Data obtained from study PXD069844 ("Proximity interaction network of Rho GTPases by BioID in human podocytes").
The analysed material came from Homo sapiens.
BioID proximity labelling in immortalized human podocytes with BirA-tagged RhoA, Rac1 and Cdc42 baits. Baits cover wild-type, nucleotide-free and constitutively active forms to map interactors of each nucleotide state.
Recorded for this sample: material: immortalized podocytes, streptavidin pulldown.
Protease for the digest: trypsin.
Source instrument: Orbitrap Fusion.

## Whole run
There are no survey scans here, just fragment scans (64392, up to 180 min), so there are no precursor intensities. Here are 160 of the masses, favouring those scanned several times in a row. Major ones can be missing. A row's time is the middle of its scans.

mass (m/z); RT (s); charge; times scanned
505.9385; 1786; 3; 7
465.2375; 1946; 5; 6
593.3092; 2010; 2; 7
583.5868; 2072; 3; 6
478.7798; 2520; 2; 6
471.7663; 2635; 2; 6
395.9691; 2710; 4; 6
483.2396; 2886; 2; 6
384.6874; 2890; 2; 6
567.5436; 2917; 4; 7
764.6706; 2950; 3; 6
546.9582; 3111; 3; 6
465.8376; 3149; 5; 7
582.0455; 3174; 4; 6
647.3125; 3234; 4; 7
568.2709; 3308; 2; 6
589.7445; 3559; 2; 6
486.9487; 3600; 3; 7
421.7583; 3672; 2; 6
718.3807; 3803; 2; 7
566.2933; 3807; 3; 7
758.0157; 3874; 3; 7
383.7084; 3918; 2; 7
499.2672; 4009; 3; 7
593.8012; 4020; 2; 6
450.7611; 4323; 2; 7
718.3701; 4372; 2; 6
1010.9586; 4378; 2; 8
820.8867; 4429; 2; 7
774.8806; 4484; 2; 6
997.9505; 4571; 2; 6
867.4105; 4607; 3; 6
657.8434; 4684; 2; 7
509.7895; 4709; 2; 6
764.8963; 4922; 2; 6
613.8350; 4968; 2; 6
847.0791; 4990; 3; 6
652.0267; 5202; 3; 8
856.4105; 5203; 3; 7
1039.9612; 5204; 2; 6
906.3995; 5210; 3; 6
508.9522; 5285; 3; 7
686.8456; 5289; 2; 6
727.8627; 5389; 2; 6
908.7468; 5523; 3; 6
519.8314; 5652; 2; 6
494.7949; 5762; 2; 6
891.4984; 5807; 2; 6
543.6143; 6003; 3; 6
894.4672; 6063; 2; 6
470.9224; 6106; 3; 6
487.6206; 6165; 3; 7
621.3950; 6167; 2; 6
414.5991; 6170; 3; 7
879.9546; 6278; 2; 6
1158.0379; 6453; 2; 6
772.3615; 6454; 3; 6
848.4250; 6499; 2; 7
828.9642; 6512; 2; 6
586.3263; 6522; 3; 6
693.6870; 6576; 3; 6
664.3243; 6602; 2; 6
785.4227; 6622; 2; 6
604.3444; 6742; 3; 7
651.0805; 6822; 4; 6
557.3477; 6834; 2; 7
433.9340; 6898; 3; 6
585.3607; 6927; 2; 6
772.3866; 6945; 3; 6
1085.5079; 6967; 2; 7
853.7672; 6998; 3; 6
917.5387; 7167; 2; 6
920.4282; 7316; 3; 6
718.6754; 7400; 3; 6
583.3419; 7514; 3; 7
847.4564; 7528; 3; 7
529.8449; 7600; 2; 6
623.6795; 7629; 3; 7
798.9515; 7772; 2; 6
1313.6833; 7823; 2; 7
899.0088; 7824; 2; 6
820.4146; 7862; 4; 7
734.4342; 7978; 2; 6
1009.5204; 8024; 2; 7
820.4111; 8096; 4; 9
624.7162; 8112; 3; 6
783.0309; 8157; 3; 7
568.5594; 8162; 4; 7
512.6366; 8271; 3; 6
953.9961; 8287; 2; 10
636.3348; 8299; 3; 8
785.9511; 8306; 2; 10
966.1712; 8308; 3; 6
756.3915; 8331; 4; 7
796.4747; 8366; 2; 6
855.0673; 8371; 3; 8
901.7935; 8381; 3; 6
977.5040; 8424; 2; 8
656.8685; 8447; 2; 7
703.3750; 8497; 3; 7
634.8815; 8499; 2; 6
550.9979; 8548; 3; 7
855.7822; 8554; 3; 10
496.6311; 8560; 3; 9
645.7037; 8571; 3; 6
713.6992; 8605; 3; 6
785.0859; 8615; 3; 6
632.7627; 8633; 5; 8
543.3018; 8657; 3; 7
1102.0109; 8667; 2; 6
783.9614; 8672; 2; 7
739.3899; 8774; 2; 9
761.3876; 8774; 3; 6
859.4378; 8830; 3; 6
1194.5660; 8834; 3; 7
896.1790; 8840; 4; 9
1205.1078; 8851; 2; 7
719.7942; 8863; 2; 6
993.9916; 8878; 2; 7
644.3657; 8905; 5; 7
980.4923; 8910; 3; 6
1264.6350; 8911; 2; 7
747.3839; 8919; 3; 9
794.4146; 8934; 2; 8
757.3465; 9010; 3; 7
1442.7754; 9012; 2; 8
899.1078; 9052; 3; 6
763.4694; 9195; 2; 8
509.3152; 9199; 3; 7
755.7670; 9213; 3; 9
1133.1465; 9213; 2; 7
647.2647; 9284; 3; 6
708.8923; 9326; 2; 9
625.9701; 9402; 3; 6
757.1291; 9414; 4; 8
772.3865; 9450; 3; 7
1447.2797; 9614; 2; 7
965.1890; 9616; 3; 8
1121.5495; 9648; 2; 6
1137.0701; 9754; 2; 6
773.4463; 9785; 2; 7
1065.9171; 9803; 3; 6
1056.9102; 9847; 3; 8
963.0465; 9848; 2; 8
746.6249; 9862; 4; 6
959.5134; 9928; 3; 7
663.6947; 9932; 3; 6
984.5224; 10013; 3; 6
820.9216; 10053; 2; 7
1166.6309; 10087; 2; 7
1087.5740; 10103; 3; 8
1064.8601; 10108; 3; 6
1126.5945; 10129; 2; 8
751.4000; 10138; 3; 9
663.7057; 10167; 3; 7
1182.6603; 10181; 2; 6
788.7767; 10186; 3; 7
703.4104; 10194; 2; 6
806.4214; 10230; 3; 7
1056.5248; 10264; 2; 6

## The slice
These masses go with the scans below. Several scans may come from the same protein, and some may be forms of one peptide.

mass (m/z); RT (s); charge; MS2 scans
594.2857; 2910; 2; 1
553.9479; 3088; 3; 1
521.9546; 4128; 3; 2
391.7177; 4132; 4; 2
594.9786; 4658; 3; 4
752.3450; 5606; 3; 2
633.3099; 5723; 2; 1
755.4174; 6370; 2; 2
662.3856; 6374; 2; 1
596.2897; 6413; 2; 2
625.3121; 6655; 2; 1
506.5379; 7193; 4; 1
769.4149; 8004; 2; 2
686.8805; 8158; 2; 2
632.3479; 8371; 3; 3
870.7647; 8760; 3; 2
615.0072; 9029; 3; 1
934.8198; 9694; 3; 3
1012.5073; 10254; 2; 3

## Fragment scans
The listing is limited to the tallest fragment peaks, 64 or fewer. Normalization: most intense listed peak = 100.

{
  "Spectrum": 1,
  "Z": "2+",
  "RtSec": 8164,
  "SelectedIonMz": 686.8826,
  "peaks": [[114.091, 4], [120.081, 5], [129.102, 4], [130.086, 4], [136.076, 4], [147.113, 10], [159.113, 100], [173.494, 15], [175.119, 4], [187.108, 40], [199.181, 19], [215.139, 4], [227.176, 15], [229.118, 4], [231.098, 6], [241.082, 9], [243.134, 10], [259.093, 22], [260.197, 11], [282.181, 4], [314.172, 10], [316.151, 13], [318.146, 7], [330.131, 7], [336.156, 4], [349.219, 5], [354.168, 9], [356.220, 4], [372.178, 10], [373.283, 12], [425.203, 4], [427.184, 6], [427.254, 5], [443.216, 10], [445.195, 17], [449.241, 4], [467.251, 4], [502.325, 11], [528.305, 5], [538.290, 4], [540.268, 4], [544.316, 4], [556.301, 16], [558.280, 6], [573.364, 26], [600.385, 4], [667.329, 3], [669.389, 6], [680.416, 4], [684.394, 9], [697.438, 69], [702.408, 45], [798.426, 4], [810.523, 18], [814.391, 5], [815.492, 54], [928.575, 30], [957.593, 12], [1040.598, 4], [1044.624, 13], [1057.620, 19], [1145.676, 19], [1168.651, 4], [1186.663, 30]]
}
Possible identities:
* SVEELLEAELLK (confidence 0.99)
Labelled peaks: y1-18 129.102; y1-17 130.086; y1 147.113; a2 159.113; b2 187.108; int(EL-28) 215.139; int(VE) 229.118; int(EE-28) 231.098; int(EE-18) 241.082; int(EL) 243.134; int(EE) 259.093; y2 260.197; int(LEA) 314.172; b3 316.151; int(EAE) 330.131; int(EEL-18) 354.168; int(ELL) 356.220; int(EEL) 372.178; y3 373.283; b4-18 427.184; int(LLEA) 427.254; int(LEAE) 443.216; b4 445.195; y4 502.325; b5-18 540.268; b5 558.280; y5 573.364; y6-18 684.394; y6 702.408; y7 815.492; y8 928.575; y9-17 1040.598; y9 1057.620; y10-18 1168.651; y10 1186.663
Likely also present: LLTSFLPAQLLR [z=2] - y1 175.119; b2 227.176; y5 600.385; y6 697.438; y7 810.523; y8 957.593; y9 1044.624; y10 1145.676

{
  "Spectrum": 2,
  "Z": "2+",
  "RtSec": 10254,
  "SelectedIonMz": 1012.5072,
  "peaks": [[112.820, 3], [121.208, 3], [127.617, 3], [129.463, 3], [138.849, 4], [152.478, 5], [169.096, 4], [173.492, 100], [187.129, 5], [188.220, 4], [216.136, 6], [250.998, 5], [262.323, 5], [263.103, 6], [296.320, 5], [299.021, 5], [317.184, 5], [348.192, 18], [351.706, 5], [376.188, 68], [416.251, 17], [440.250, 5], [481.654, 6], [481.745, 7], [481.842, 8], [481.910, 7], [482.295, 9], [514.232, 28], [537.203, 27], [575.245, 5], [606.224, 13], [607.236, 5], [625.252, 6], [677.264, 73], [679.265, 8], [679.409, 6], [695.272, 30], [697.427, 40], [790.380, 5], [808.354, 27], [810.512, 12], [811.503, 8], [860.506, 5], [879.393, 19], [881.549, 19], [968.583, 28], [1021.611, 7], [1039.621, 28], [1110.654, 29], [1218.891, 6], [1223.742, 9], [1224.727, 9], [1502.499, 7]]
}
Possible identities: not identified

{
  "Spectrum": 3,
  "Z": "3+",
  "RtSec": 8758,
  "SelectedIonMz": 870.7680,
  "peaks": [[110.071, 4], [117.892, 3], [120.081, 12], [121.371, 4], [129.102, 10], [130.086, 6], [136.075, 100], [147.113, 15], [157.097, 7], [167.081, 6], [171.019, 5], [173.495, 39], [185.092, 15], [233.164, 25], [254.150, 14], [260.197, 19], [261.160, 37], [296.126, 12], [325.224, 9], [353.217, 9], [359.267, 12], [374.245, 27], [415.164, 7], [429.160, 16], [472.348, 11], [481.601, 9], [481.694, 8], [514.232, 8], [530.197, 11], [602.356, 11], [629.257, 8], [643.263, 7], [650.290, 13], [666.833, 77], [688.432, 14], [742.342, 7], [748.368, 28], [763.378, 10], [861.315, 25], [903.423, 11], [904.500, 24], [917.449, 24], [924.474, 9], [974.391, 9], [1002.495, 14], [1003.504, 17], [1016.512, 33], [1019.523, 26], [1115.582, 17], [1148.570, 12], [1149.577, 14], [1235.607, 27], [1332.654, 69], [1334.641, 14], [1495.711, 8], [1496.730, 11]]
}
Possible identities:
* IFLIDC(cm)PGVVYPSEDSETDIVLK (confidence 0.99)
Labelled peaks: imm(F) 120.081; y1-18 129.102; y1-17 130.086; imm(Y) 136.075; y1 147.113; int(GV) 157.097; int(PS-18) 167.081; int(PS) 185.092; a2 233.164; int(PGV) 254.150; y2 260.197; b2 261.160; int(PGVV) 353.217; y3 359.267; b3 374.245; int(C(cm)PGV) 415.164; int(PSED) 429.160; y4 472.348; b5 602.356; y12^2 666.833; y6 688.432; y13^2 748.368; b6 763.378; y8 904.500; b8 917.449; y17^2 924.474; y9-17 1002.495; y9-17 13C 1003.504; b9 1016.512; y9 1019.523; b10 1115.582; y10 1148.570; y10 13C 1149.577; y11 1235.607; y12 1332.654; y13 1495.711

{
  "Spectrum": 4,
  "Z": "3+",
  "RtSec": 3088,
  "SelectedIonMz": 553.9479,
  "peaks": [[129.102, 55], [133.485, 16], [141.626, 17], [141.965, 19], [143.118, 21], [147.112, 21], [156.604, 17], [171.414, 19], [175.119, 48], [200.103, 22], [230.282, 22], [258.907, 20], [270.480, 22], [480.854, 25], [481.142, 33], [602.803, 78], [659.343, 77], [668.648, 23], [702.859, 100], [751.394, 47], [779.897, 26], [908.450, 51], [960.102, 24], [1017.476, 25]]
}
Possible identities:
* TGPSLSERPTSDSVAR (confidence 0.90)
Labelled peaks: y1 175.119; y11^2 602.803; y12^2 659.343; y13^2 702.859; y15^2 779.897; b9-17 908.450

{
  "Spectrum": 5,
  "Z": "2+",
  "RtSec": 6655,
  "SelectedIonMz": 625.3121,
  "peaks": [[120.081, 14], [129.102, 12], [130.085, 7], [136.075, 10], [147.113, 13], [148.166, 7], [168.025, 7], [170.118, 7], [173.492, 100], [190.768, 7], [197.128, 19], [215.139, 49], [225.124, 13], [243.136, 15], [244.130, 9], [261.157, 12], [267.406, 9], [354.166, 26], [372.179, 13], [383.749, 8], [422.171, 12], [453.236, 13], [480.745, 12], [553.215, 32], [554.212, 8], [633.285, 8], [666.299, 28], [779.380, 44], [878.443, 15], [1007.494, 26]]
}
Possible identities:
* ELEVLLMC(cm)NK (confidence 0.99)
Labelled peaks: y1-18 129.102; y1-17 130.085; y1 147.113; a2 215.139; b2-18 225.124; b2 243.136; y2-17 244.130; y2 261.157; b3-18 354.166; b3 372.179; y3 422.171; b4-18 453.236; y4 553.215; y5 666.299; y6 779.380; y7 878.443; y8 1007.494

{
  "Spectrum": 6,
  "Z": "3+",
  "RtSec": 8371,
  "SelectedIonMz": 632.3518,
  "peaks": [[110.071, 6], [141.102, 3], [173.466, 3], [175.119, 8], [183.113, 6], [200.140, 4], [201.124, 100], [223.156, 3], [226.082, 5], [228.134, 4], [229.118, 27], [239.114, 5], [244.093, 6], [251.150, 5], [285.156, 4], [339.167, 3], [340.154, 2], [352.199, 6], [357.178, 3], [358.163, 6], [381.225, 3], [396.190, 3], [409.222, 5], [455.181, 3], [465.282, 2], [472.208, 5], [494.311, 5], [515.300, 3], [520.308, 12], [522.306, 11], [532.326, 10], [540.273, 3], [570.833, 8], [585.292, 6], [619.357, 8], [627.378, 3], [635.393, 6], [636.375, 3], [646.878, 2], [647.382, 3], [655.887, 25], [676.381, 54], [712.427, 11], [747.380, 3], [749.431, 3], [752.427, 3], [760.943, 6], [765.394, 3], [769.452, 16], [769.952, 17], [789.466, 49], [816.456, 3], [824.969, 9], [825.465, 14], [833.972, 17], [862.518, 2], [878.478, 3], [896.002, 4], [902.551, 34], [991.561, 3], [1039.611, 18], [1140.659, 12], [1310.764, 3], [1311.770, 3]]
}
Possible identities:
* DLENLGLTHLIGSPFLR (confidence 0.99)
Labelled peaks: imm(H) 110.071; y1 175.119; int(NL-28) 200.140; a2 201.124; int(HL-28) 223.156; int(EN-18) 226.082; int(NL) 228.134; b2 229.118; int(TH) 239.114; int(EN) 244.093; int(HL) 251.150; int(NLG) 285.156; int(LEN-18) 339.167; b3-18 340.154; int(LTH) 352.199; int(LEN) 357.178; b3 358.163; int(GLTH) 409.222; b4-17 455.181; int(LTHL) 465.282; b4 472.208; y4-17 515.300; y9^2 520.308; y4 532.326; y10^2 570.833; b5 585.292; y5 619.357; y11^2 627.378; y12-18^2 646.878; y12-18^2 13C 647.382; y12^2 655.887; y6 676.381; y13^2 712.427; y14-17^2 760.943; y14^2 769.452; y14^2 13C 769.952; y7 789.466; y15-18^2 824.969; y15-17^2 825.465; y15^2 833.972; y8 902.551; y9 1039.611; y10 1140.659; y12 1310.764; y12 13C 1311.770

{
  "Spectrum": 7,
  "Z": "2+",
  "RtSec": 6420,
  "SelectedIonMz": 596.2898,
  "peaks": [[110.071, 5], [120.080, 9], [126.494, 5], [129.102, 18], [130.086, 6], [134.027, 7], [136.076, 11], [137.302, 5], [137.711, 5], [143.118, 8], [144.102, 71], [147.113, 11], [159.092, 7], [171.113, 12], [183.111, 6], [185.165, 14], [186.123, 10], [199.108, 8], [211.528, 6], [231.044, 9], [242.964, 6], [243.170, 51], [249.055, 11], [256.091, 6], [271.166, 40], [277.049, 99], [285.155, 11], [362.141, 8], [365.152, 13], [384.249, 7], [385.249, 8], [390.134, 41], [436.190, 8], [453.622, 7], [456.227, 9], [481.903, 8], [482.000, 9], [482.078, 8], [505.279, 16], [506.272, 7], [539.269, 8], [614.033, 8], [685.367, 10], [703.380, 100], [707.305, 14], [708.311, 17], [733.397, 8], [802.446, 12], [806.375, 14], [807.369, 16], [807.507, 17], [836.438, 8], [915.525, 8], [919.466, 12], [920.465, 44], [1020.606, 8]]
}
Possible identities:
* C(cm)DLVPTWATK (confidence 0.99)
Labelled peaks: y1-18 129.102; y1-17 130.086; a1 134.027; y1 147.113; imm(W) 159.092; a2 249.055; b2 277.049; a3 362.141; b3 390.134; int(PTWA) 456.227; y4 505.279; y6-18 685.367; y6 703.380; y7 802.446; y8 915.525

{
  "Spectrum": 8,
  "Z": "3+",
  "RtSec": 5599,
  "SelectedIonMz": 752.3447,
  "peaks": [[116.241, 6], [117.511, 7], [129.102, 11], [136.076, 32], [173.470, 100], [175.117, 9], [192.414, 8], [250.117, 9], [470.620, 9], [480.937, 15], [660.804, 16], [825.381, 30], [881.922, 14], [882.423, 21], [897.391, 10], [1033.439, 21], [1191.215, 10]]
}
Possible identities:
* YNNTISELSSLHEEDSNFR (confidence 0.90)
Labelled peaks: imm(Y) 136.076; y1 175.117; a2 250.117; y11^2 660.804; y14^2 825.381; y15^2 881.922; y15^2 13C 882.423; y8 1033.439

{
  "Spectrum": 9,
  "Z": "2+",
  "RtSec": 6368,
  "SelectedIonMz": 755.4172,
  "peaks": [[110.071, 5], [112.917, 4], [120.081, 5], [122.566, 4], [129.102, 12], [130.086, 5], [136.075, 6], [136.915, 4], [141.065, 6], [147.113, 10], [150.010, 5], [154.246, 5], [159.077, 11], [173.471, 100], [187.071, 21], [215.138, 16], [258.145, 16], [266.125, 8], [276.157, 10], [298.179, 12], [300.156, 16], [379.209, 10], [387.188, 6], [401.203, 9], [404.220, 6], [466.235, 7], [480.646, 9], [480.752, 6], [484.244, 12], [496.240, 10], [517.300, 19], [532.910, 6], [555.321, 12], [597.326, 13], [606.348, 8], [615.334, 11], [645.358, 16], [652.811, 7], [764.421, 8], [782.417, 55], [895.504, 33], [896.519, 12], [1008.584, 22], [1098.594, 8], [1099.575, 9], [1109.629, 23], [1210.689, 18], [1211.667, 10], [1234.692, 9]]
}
Possible identities:
* GELTTLIHQLQEK (confidence 0.99)
Labelled peaks: imm(H) 110.071; y1-18 129.102; y1-17 130.086; y1 147.113; a2 159.077; b2 187.071; int(LT) 215.138; y2-18 258.145; int(HQ) 266.125; y2 276.157; b3 300.156; int(IHQ) 379.209; y3-17 387.188; b4 401.203; y3 404.220; b5-18 484.244; y4 517.300; y9^2 555.321; b6-18 597.326; b6 615.334; y5 645.358; y6 782.417; y7 895.504; y8 1008.584; y9 1109.629; y10 1210.689; b11 1234.692

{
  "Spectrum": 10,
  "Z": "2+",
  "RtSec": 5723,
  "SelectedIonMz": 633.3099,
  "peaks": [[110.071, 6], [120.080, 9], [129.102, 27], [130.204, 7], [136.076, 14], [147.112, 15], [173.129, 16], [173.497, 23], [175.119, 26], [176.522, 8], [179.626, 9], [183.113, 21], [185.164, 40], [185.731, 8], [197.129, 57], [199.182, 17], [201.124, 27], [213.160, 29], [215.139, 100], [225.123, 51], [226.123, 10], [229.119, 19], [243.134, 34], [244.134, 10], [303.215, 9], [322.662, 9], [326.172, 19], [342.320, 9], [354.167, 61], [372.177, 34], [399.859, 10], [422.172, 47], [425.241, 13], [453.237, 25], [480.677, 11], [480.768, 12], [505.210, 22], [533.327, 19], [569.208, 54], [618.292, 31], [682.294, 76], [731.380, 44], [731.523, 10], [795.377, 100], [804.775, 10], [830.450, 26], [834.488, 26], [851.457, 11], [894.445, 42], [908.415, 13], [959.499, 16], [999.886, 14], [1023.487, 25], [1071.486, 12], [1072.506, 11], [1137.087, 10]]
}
Compared with scan 5, this peptide measures about 16.00 Da heavier. The peaks in common include scan 5's b2, b3, y1 and y3. Shifted by that mass: that scan's y4 to 569.208, y5 to 682.294, y6 to 795.377, y7 to 894.445, y8 to 1023.487.
Possible identities:
* ELEVLLM(ox)C(cm)NK (confidence 0.99)
Labelled peaks: y1-18 129.102; y1 147.112; int(VL-28) 185.164; int(EV-28) 201.124; int(VL) 213.160; a2 215.139; b2-18 225.123; int(EV) 229.119; b2 243.134; b3-18 354.167; b3 372.177; y3 422.172; b4-18 453.237; y4-64 505.210; y4 569.208; y5-64 618.292; y5 682.294; y6-64 731.380; y6 795.377; y7-64 830.450; y7 894.445; y8 1023.487

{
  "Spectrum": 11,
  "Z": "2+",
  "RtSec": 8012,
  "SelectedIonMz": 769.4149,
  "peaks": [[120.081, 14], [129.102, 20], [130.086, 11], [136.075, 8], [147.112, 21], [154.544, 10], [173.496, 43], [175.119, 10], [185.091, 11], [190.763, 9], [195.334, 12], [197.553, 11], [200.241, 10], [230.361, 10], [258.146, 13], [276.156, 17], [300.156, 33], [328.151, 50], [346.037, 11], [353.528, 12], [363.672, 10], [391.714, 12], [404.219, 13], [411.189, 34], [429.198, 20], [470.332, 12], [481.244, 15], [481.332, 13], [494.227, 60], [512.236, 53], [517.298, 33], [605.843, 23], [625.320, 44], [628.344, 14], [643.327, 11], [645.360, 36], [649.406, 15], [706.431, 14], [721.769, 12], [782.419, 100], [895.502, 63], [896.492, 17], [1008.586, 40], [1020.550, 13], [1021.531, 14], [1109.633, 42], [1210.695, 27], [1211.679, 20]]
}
Relative to scan 9, the neutral mass is about 28.00 Da heavier. Shared peaks include that scan's y3, y4, y5, y6, y7, y8, y9 and y10. Moved by the same mass: scan 9's b3 to 328.151, b4 to 429.198, b6 to 643.327.
Possible identities:
* (fo)-GELTTLIHQLQEK (confidence 0.90)
Labelled peaks: y1-18 129.102; y1-17 130.086; y1 147.112; y2-18 258.146; y2 276.156; a3 300.156; b3 328.151; y6^2 391.714; y3 404.219; b4-18 411.189; b4 429.198; b5-18 512.236; y4 517.298; y10^2 605.843; b6-18 625.320; b6 643.327; y5 645.360; y6 782.419; y7 895.502; y8 1008.586; b9 1021.531; y9 1109.633; y10 1210.695

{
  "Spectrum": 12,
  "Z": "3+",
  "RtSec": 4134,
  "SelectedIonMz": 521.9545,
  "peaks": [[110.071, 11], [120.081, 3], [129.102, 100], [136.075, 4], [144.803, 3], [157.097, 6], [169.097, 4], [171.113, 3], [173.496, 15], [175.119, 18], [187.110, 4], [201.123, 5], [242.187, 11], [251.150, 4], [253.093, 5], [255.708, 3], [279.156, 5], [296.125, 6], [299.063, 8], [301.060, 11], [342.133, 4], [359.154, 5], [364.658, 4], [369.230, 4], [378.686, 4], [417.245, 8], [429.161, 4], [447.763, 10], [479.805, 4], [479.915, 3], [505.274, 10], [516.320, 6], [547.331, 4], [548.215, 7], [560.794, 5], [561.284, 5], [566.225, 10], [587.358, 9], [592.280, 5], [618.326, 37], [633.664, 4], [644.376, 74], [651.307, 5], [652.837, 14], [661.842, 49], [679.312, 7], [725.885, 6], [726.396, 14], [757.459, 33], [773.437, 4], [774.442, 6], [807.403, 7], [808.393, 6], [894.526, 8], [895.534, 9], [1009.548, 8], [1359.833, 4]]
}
Possible identities:
* IKSPEDHIGAVLER (confidence 0.99)
Labelled peaks: imm(H) 110.071; int(IG) 171.113; y1 175.119; b2 242.187; int(HI) 251.150; int(DH) 253.093; int(PED) 342.133; y3 417.245; int(SPED) 429.161; y8^2 447.763; y9^2 505.274; y4 516.320; y10-18^2 560.794; y10-17^2 561.284; y5 587.358; y11^2 618.326; y6 644.376; y12-18^2 652.837; y12^2 661.842; y13^2 725.885; y7 757.459; b7 807.403; y8 894.526; y9 1009.548

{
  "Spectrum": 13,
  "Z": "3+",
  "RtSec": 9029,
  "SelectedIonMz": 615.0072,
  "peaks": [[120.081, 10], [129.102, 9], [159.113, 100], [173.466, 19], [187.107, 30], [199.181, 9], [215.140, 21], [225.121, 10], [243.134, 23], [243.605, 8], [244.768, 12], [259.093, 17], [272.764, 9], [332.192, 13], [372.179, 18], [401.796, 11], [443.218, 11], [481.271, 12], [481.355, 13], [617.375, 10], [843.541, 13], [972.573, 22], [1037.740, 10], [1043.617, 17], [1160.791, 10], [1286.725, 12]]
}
Possible identities:
* SVEELLEAELLK(cm)VANK (confidence 0.35)
Labelled peaks: y1-18 129.102; a2 159.113; b2 187.107; int(EL-28) 215.140; int(EL-18) 225.121; int(EL) 243.134; int(EE) 259.093; y3 332.192; int(EEL) 372.179; y7 843.541; y8 972.573; y9 1043.617

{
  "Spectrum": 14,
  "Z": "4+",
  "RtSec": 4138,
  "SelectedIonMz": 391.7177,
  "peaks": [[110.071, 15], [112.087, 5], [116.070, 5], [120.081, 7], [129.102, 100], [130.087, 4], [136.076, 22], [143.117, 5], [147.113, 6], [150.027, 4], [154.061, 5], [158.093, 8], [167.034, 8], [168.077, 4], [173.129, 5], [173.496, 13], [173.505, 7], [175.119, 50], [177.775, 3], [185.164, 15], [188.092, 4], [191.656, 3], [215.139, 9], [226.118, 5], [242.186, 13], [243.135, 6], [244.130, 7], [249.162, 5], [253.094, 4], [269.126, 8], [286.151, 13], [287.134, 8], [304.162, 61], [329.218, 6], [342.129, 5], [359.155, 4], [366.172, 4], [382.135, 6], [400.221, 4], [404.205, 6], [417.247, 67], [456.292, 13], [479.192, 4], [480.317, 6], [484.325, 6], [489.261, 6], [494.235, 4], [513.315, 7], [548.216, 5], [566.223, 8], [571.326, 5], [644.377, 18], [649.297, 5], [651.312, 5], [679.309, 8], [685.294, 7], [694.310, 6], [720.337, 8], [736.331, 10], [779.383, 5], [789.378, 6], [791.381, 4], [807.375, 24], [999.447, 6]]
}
The same neutral mass as scan 12, at another charge and at about the same time. The peaks in common include scan 12's b2, y1, y3 and y6.
Possible identities:
* IKSPEDHIGAVLER (confidence 0.99)
Labelled peaks: imm(H) 110.071; imm(R-17) 112.087; y1-17 158.093; y1 175.119; b2 242.186; y2-18 286.151; y2-17 287.134; y2 304.162; b3 329.218; int(PED) 342.129; int(EDH) 382.135; y3-17 400.221; b7^2 404.205; y3 417.247; int(PEDH) 479.192; b9^2 489.261; y6 644.377; int(PEDHIG) 649.297; b7-18 789.378

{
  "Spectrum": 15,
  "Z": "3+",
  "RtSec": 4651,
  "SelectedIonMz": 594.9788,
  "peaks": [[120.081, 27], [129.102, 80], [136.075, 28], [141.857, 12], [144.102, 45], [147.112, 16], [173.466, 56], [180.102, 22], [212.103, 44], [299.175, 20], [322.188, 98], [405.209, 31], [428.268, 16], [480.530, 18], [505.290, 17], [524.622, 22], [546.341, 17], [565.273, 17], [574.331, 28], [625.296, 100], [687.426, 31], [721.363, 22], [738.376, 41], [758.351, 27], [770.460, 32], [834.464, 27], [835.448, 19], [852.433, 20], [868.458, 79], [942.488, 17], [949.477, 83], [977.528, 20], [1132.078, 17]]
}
Possible identities:
* FKGQILM(ox)PNIGYGSNK (confidence 0.99)
Labelled peaks: imm(F) 120.081; y1-18 129.102; imm(Y) 136.075; y1 147.112; int(GQI) 299.175; y4 405.209; a5 546.341; b5 574.331; y6 625.296; b6 687.426; y7-17 721.363; y7 738.376; b7-64 770.460; b7 834.464; y8 852.433; y9 949.477

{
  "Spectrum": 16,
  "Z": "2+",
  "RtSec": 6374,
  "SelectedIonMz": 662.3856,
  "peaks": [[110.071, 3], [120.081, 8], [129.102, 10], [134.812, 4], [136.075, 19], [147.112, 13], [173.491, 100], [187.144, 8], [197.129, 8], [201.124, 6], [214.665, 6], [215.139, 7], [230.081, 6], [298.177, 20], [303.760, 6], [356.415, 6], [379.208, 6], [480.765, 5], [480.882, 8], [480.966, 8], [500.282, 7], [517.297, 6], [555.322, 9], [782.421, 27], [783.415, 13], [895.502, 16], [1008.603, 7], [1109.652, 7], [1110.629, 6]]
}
Compared with scan 9, the neutral mass is about 186.06 Da lighter. The peaks in common include that scan's y1, y4, y6, y7, y8, y9 and y9^2. Moved by the same mass: scan 9's b4 to 215.139 (b2 here).
Possible identities:
* LTTLIHQLQEK (confidence 0.99)
Labelled peaks: imm(H) 110.071; y1-18 129.102; y1 147.112; a2 187.144; b2-18 197.129; b2 215.139; b3-18 298.177; int(IHQ) 379.208; y4 517.297; y9^2 555.322; y6 782.421; y7 895.502; y8 1008.603; y9 1109.652

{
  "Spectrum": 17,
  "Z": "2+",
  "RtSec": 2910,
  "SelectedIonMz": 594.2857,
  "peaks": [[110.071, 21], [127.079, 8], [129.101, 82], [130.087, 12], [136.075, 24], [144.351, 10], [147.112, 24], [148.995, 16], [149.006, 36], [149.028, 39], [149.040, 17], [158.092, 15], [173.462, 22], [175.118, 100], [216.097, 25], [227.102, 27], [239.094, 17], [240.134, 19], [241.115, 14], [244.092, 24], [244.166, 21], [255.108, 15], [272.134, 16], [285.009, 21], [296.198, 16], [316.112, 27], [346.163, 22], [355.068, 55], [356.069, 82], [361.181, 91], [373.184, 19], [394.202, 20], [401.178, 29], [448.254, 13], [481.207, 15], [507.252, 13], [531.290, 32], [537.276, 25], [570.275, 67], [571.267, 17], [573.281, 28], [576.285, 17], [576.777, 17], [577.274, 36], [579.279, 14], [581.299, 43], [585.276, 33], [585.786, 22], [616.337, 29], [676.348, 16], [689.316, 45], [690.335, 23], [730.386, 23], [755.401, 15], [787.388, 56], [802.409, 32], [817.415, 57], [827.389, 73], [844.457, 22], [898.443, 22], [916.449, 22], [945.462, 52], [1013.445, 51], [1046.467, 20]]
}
Possible identities:
* (fo)-SREPLTDADR (confidence 0.65)
* S(fo)REPLTDADR (confidence 0.20)
Labelled peaks (best match): y1-17 158.092; y1 175.118; b2-17 255.108; b2 272.134; y3 361.181; a3 373.184; y7^2 394.202; b3 401.178; b4-17 481.207; parent-18^2 585.276; y6 690.335; y7 787.388; b7 827.389; b8 898.443; y8 916.449; b9 1013.445

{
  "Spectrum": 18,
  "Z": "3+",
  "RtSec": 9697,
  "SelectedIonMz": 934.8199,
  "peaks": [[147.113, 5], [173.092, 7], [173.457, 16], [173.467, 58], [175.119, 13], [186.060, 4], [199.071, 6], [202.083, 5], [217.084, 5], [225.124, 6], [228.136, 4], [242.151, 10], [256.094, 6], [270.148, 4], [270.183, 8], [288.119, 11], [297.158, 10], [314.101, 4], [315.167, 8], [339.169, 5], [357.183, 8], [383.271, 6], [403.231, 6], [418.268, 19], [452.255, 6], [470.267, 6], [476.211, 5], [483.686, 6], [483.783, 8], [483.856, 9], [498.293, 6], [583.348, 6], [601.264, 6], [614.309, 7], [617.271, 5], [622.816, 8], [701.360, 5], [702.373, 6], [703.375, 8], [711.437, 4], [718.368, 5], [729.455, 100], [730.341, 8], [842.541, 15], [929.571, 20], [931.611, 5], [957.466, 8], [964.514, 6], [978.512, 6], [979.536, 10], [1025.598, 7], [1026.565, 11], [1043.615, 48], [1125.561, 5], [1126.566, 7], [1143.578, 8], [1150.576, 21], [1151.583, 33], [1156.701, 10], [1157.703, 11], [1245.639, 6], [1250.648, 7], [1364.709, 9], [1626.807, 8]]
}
Possible identities:
* VGLLDC(cm)ALNSVTADSEINSLPTISALK (confidence 0.99)
Labelled peaks: y1 147.113; int(TA) 173.092; int(SE-18) 199.071; int(NS) 202.083; int(SE) 217.084; int(LN) 228.136; b3 270.183; int(TAD) 288.119; int(LNS-18) 297.158; int(LNS) 315.167; b4 383.271; y4 418.268; int(PTISA) 470.267; b5 498.293; int(PTISAL) 583.348; y7-18 711.437; y7 729.455; b7 730.341; y8 842.541; y9 929.571; y10-18 1025.598; y10 1043.615; b11-18 1125.561; b11-18 13C 1126.566; b11 1143.578; y11 1156.701; y11 13C 1157.703

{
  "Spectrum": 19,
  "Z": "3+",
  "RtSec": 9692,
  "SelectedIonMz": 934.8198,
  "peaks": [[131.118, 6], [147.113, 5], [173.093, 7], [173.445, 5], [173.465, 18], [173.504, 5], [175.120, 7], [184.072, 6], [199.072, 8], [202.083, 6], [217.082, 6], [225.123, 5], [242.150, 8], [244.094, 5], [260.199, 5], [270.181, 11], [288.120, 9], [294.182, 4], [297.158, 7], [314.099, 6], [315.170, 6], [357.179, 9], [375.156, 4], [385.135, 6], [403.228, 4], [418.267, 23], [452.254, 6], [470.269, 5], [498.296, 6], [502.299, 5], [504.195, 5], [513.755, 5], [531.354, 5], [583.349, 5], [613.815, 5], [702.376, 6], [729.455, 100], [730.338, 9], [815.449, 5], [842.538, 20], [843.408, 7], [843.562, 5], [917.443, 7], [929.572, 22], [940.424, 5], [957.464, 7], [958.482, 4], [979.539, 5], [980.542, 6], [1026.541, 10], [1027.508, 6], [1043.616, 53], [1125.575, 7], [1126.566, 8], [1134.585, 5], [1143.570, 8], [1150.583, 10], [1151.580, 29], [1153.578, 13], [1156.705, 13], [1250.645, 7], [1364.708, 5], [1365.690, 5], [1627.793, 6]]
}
The same precursor as scan 18 and at about the same time. Shared peaks include that scan's b11, y1, y4, y7, y8, y9, y10 and y11.
Possible identities:
* VGLLDC(cm)ALNSVTADSEINSLPTISALK (confidence 0.99)
Labelled peaks: y1 147.113; int(TA) 173.093; int(NS-18) 184.072; int(SE-18) 199.072; int(NS) 202.083; int(SE) 217.082; y2 260.199; b3 270.181; int(TAD) 288.120; int(LNS-18) 297.158; int(LNS) 315.170; int(EIN) 357.179; int(TADS) 375.156; y4 418.267; b5 498.296; y5 531.354; int(PTISAL) 583.349; y7 729.455; b7 730.338; y8 842.538; y9 929.572; b9 957.464; y10 1043.616; b11-18 1125.575; b11-17 1126.566; b11 1143.570; y11 1156.705

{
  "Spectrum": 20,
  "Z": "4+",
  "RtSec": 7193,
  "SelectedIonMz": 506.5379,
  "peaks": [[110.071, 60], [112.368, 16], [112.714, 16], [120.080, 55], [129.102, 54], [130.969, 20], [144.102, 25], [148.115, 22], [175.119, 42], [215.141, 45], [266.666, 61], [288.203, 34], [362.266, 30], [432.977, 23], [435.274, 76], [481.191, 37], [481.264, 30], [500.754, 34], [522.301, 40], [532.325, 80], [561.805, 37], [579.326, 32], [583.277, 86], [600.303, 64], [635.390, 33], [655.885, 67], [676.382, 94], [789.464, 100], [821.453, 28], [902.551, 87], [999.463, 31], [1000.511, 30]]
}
Against scan 6, this peptide measures about 128.09 Da heavier. Shared peaks include scan 6's y1, y4, y6, y7, y8 and y12^2. Moved by the same mass: scan 6's b4 to 600.303 (b5 here).
Possible identities:
* KDLENLGLTHLIGSPFLR (confidence 0.99)
Labelled peaks: imm(H) 110.071; imm(F) 120.080; y1 175.119; int(LT) 215.141; y4^2 266.666; y2 288.203; y3 435.274; y4 532.325; b16^3 579.326; b5-17 583.277; b5 600.303; y12^2 655.885; y6 676.382; y7 789.464; y8 902.551

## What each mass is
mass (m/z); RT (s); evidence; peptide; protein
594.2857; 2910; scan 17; (fo)-SREPLTDADR (site uncertain); ILDR2
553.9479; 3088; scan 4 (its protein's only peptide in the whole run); TGPSLSERPTSDSVAR; RASSF8 (rests on one peptide)
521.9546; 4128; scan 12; IKSPEDHIGAVLER; GNL2
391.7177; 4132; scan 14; IKSPEDHIGAVLER; GNL2
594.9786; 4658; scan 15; FKGQILM(ox)PNIGYGSNK; RPL32
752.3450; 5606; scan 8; YNNTISELSSLHEEDSNFR; ILDR2
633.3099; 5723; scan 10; ELEVLLM(ox)C(cm)NK; RPL32
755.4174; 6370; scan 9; GELTTLIHQLQEK; KTN1
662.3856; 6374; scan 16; LTTLIHQLQEK; KTN1
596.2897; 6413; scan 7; C(cm)DLVPTWATK; GNL2
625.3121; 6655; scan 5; ELEVLLMC(cm)NK; RPL32
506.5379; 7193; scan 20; KDLENLGLTHLIGSPFLR; NOL10
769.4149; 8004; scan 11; (fo)-GELTTLIHQLQEK; KTN1
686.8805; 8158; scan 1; SVEELLEAELLK; KTN1
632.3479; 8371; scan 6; DLENLGLTHLIGSPFLR; NOL10
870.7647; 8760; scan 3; IFLIDC(cm)PGVVYPSEDSETDIVLK; GNL2
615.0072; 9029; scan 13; SVEELLEAELLK(cm)VANK (only a guess); KTN1, if the peptide is right
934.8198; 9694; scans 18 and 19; VGLLDC(cm)ALNSVTADSEINSLPTISALK; NOL10
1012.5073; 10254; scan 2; not assigned; -

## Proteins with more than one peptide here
- Scans 1, 9, 11 and 16: 3 peptides of Kinectin (KTN1, Q86UP2). These scans cover residues 325-337 and 812-823 of its 1357 residues. Scan 13 may belong here too.
- Scans 3, 7, 12 and 14: 3 peptides of Nucleolar GTP-binding protein 2 (GNL2, Q13823). These scans cover residues 257-266, 357-379 and 387-400 of its 731 residues.
- Scans 5, 10 and 15: 2 peptides of Large ribosomal subunit protein eL32 (RPL32, P62910). These scans cover residues 49-64 and 84-93 of its 135 residues.
- Scans 6, 18, 19 and 20: 3 peptides of Nucleolar protein 10 (NOL10, Q9BSC4). These scans cover residues 211-237 and 379-396 of its 688 residues.
- Scans 8 and 17: 2 peptides of Immunoglobulin-like domain-containing receptor 2 (ILDR2, Q71H61). These scans cover residues 332-350 and 484-493 of its 639 residues.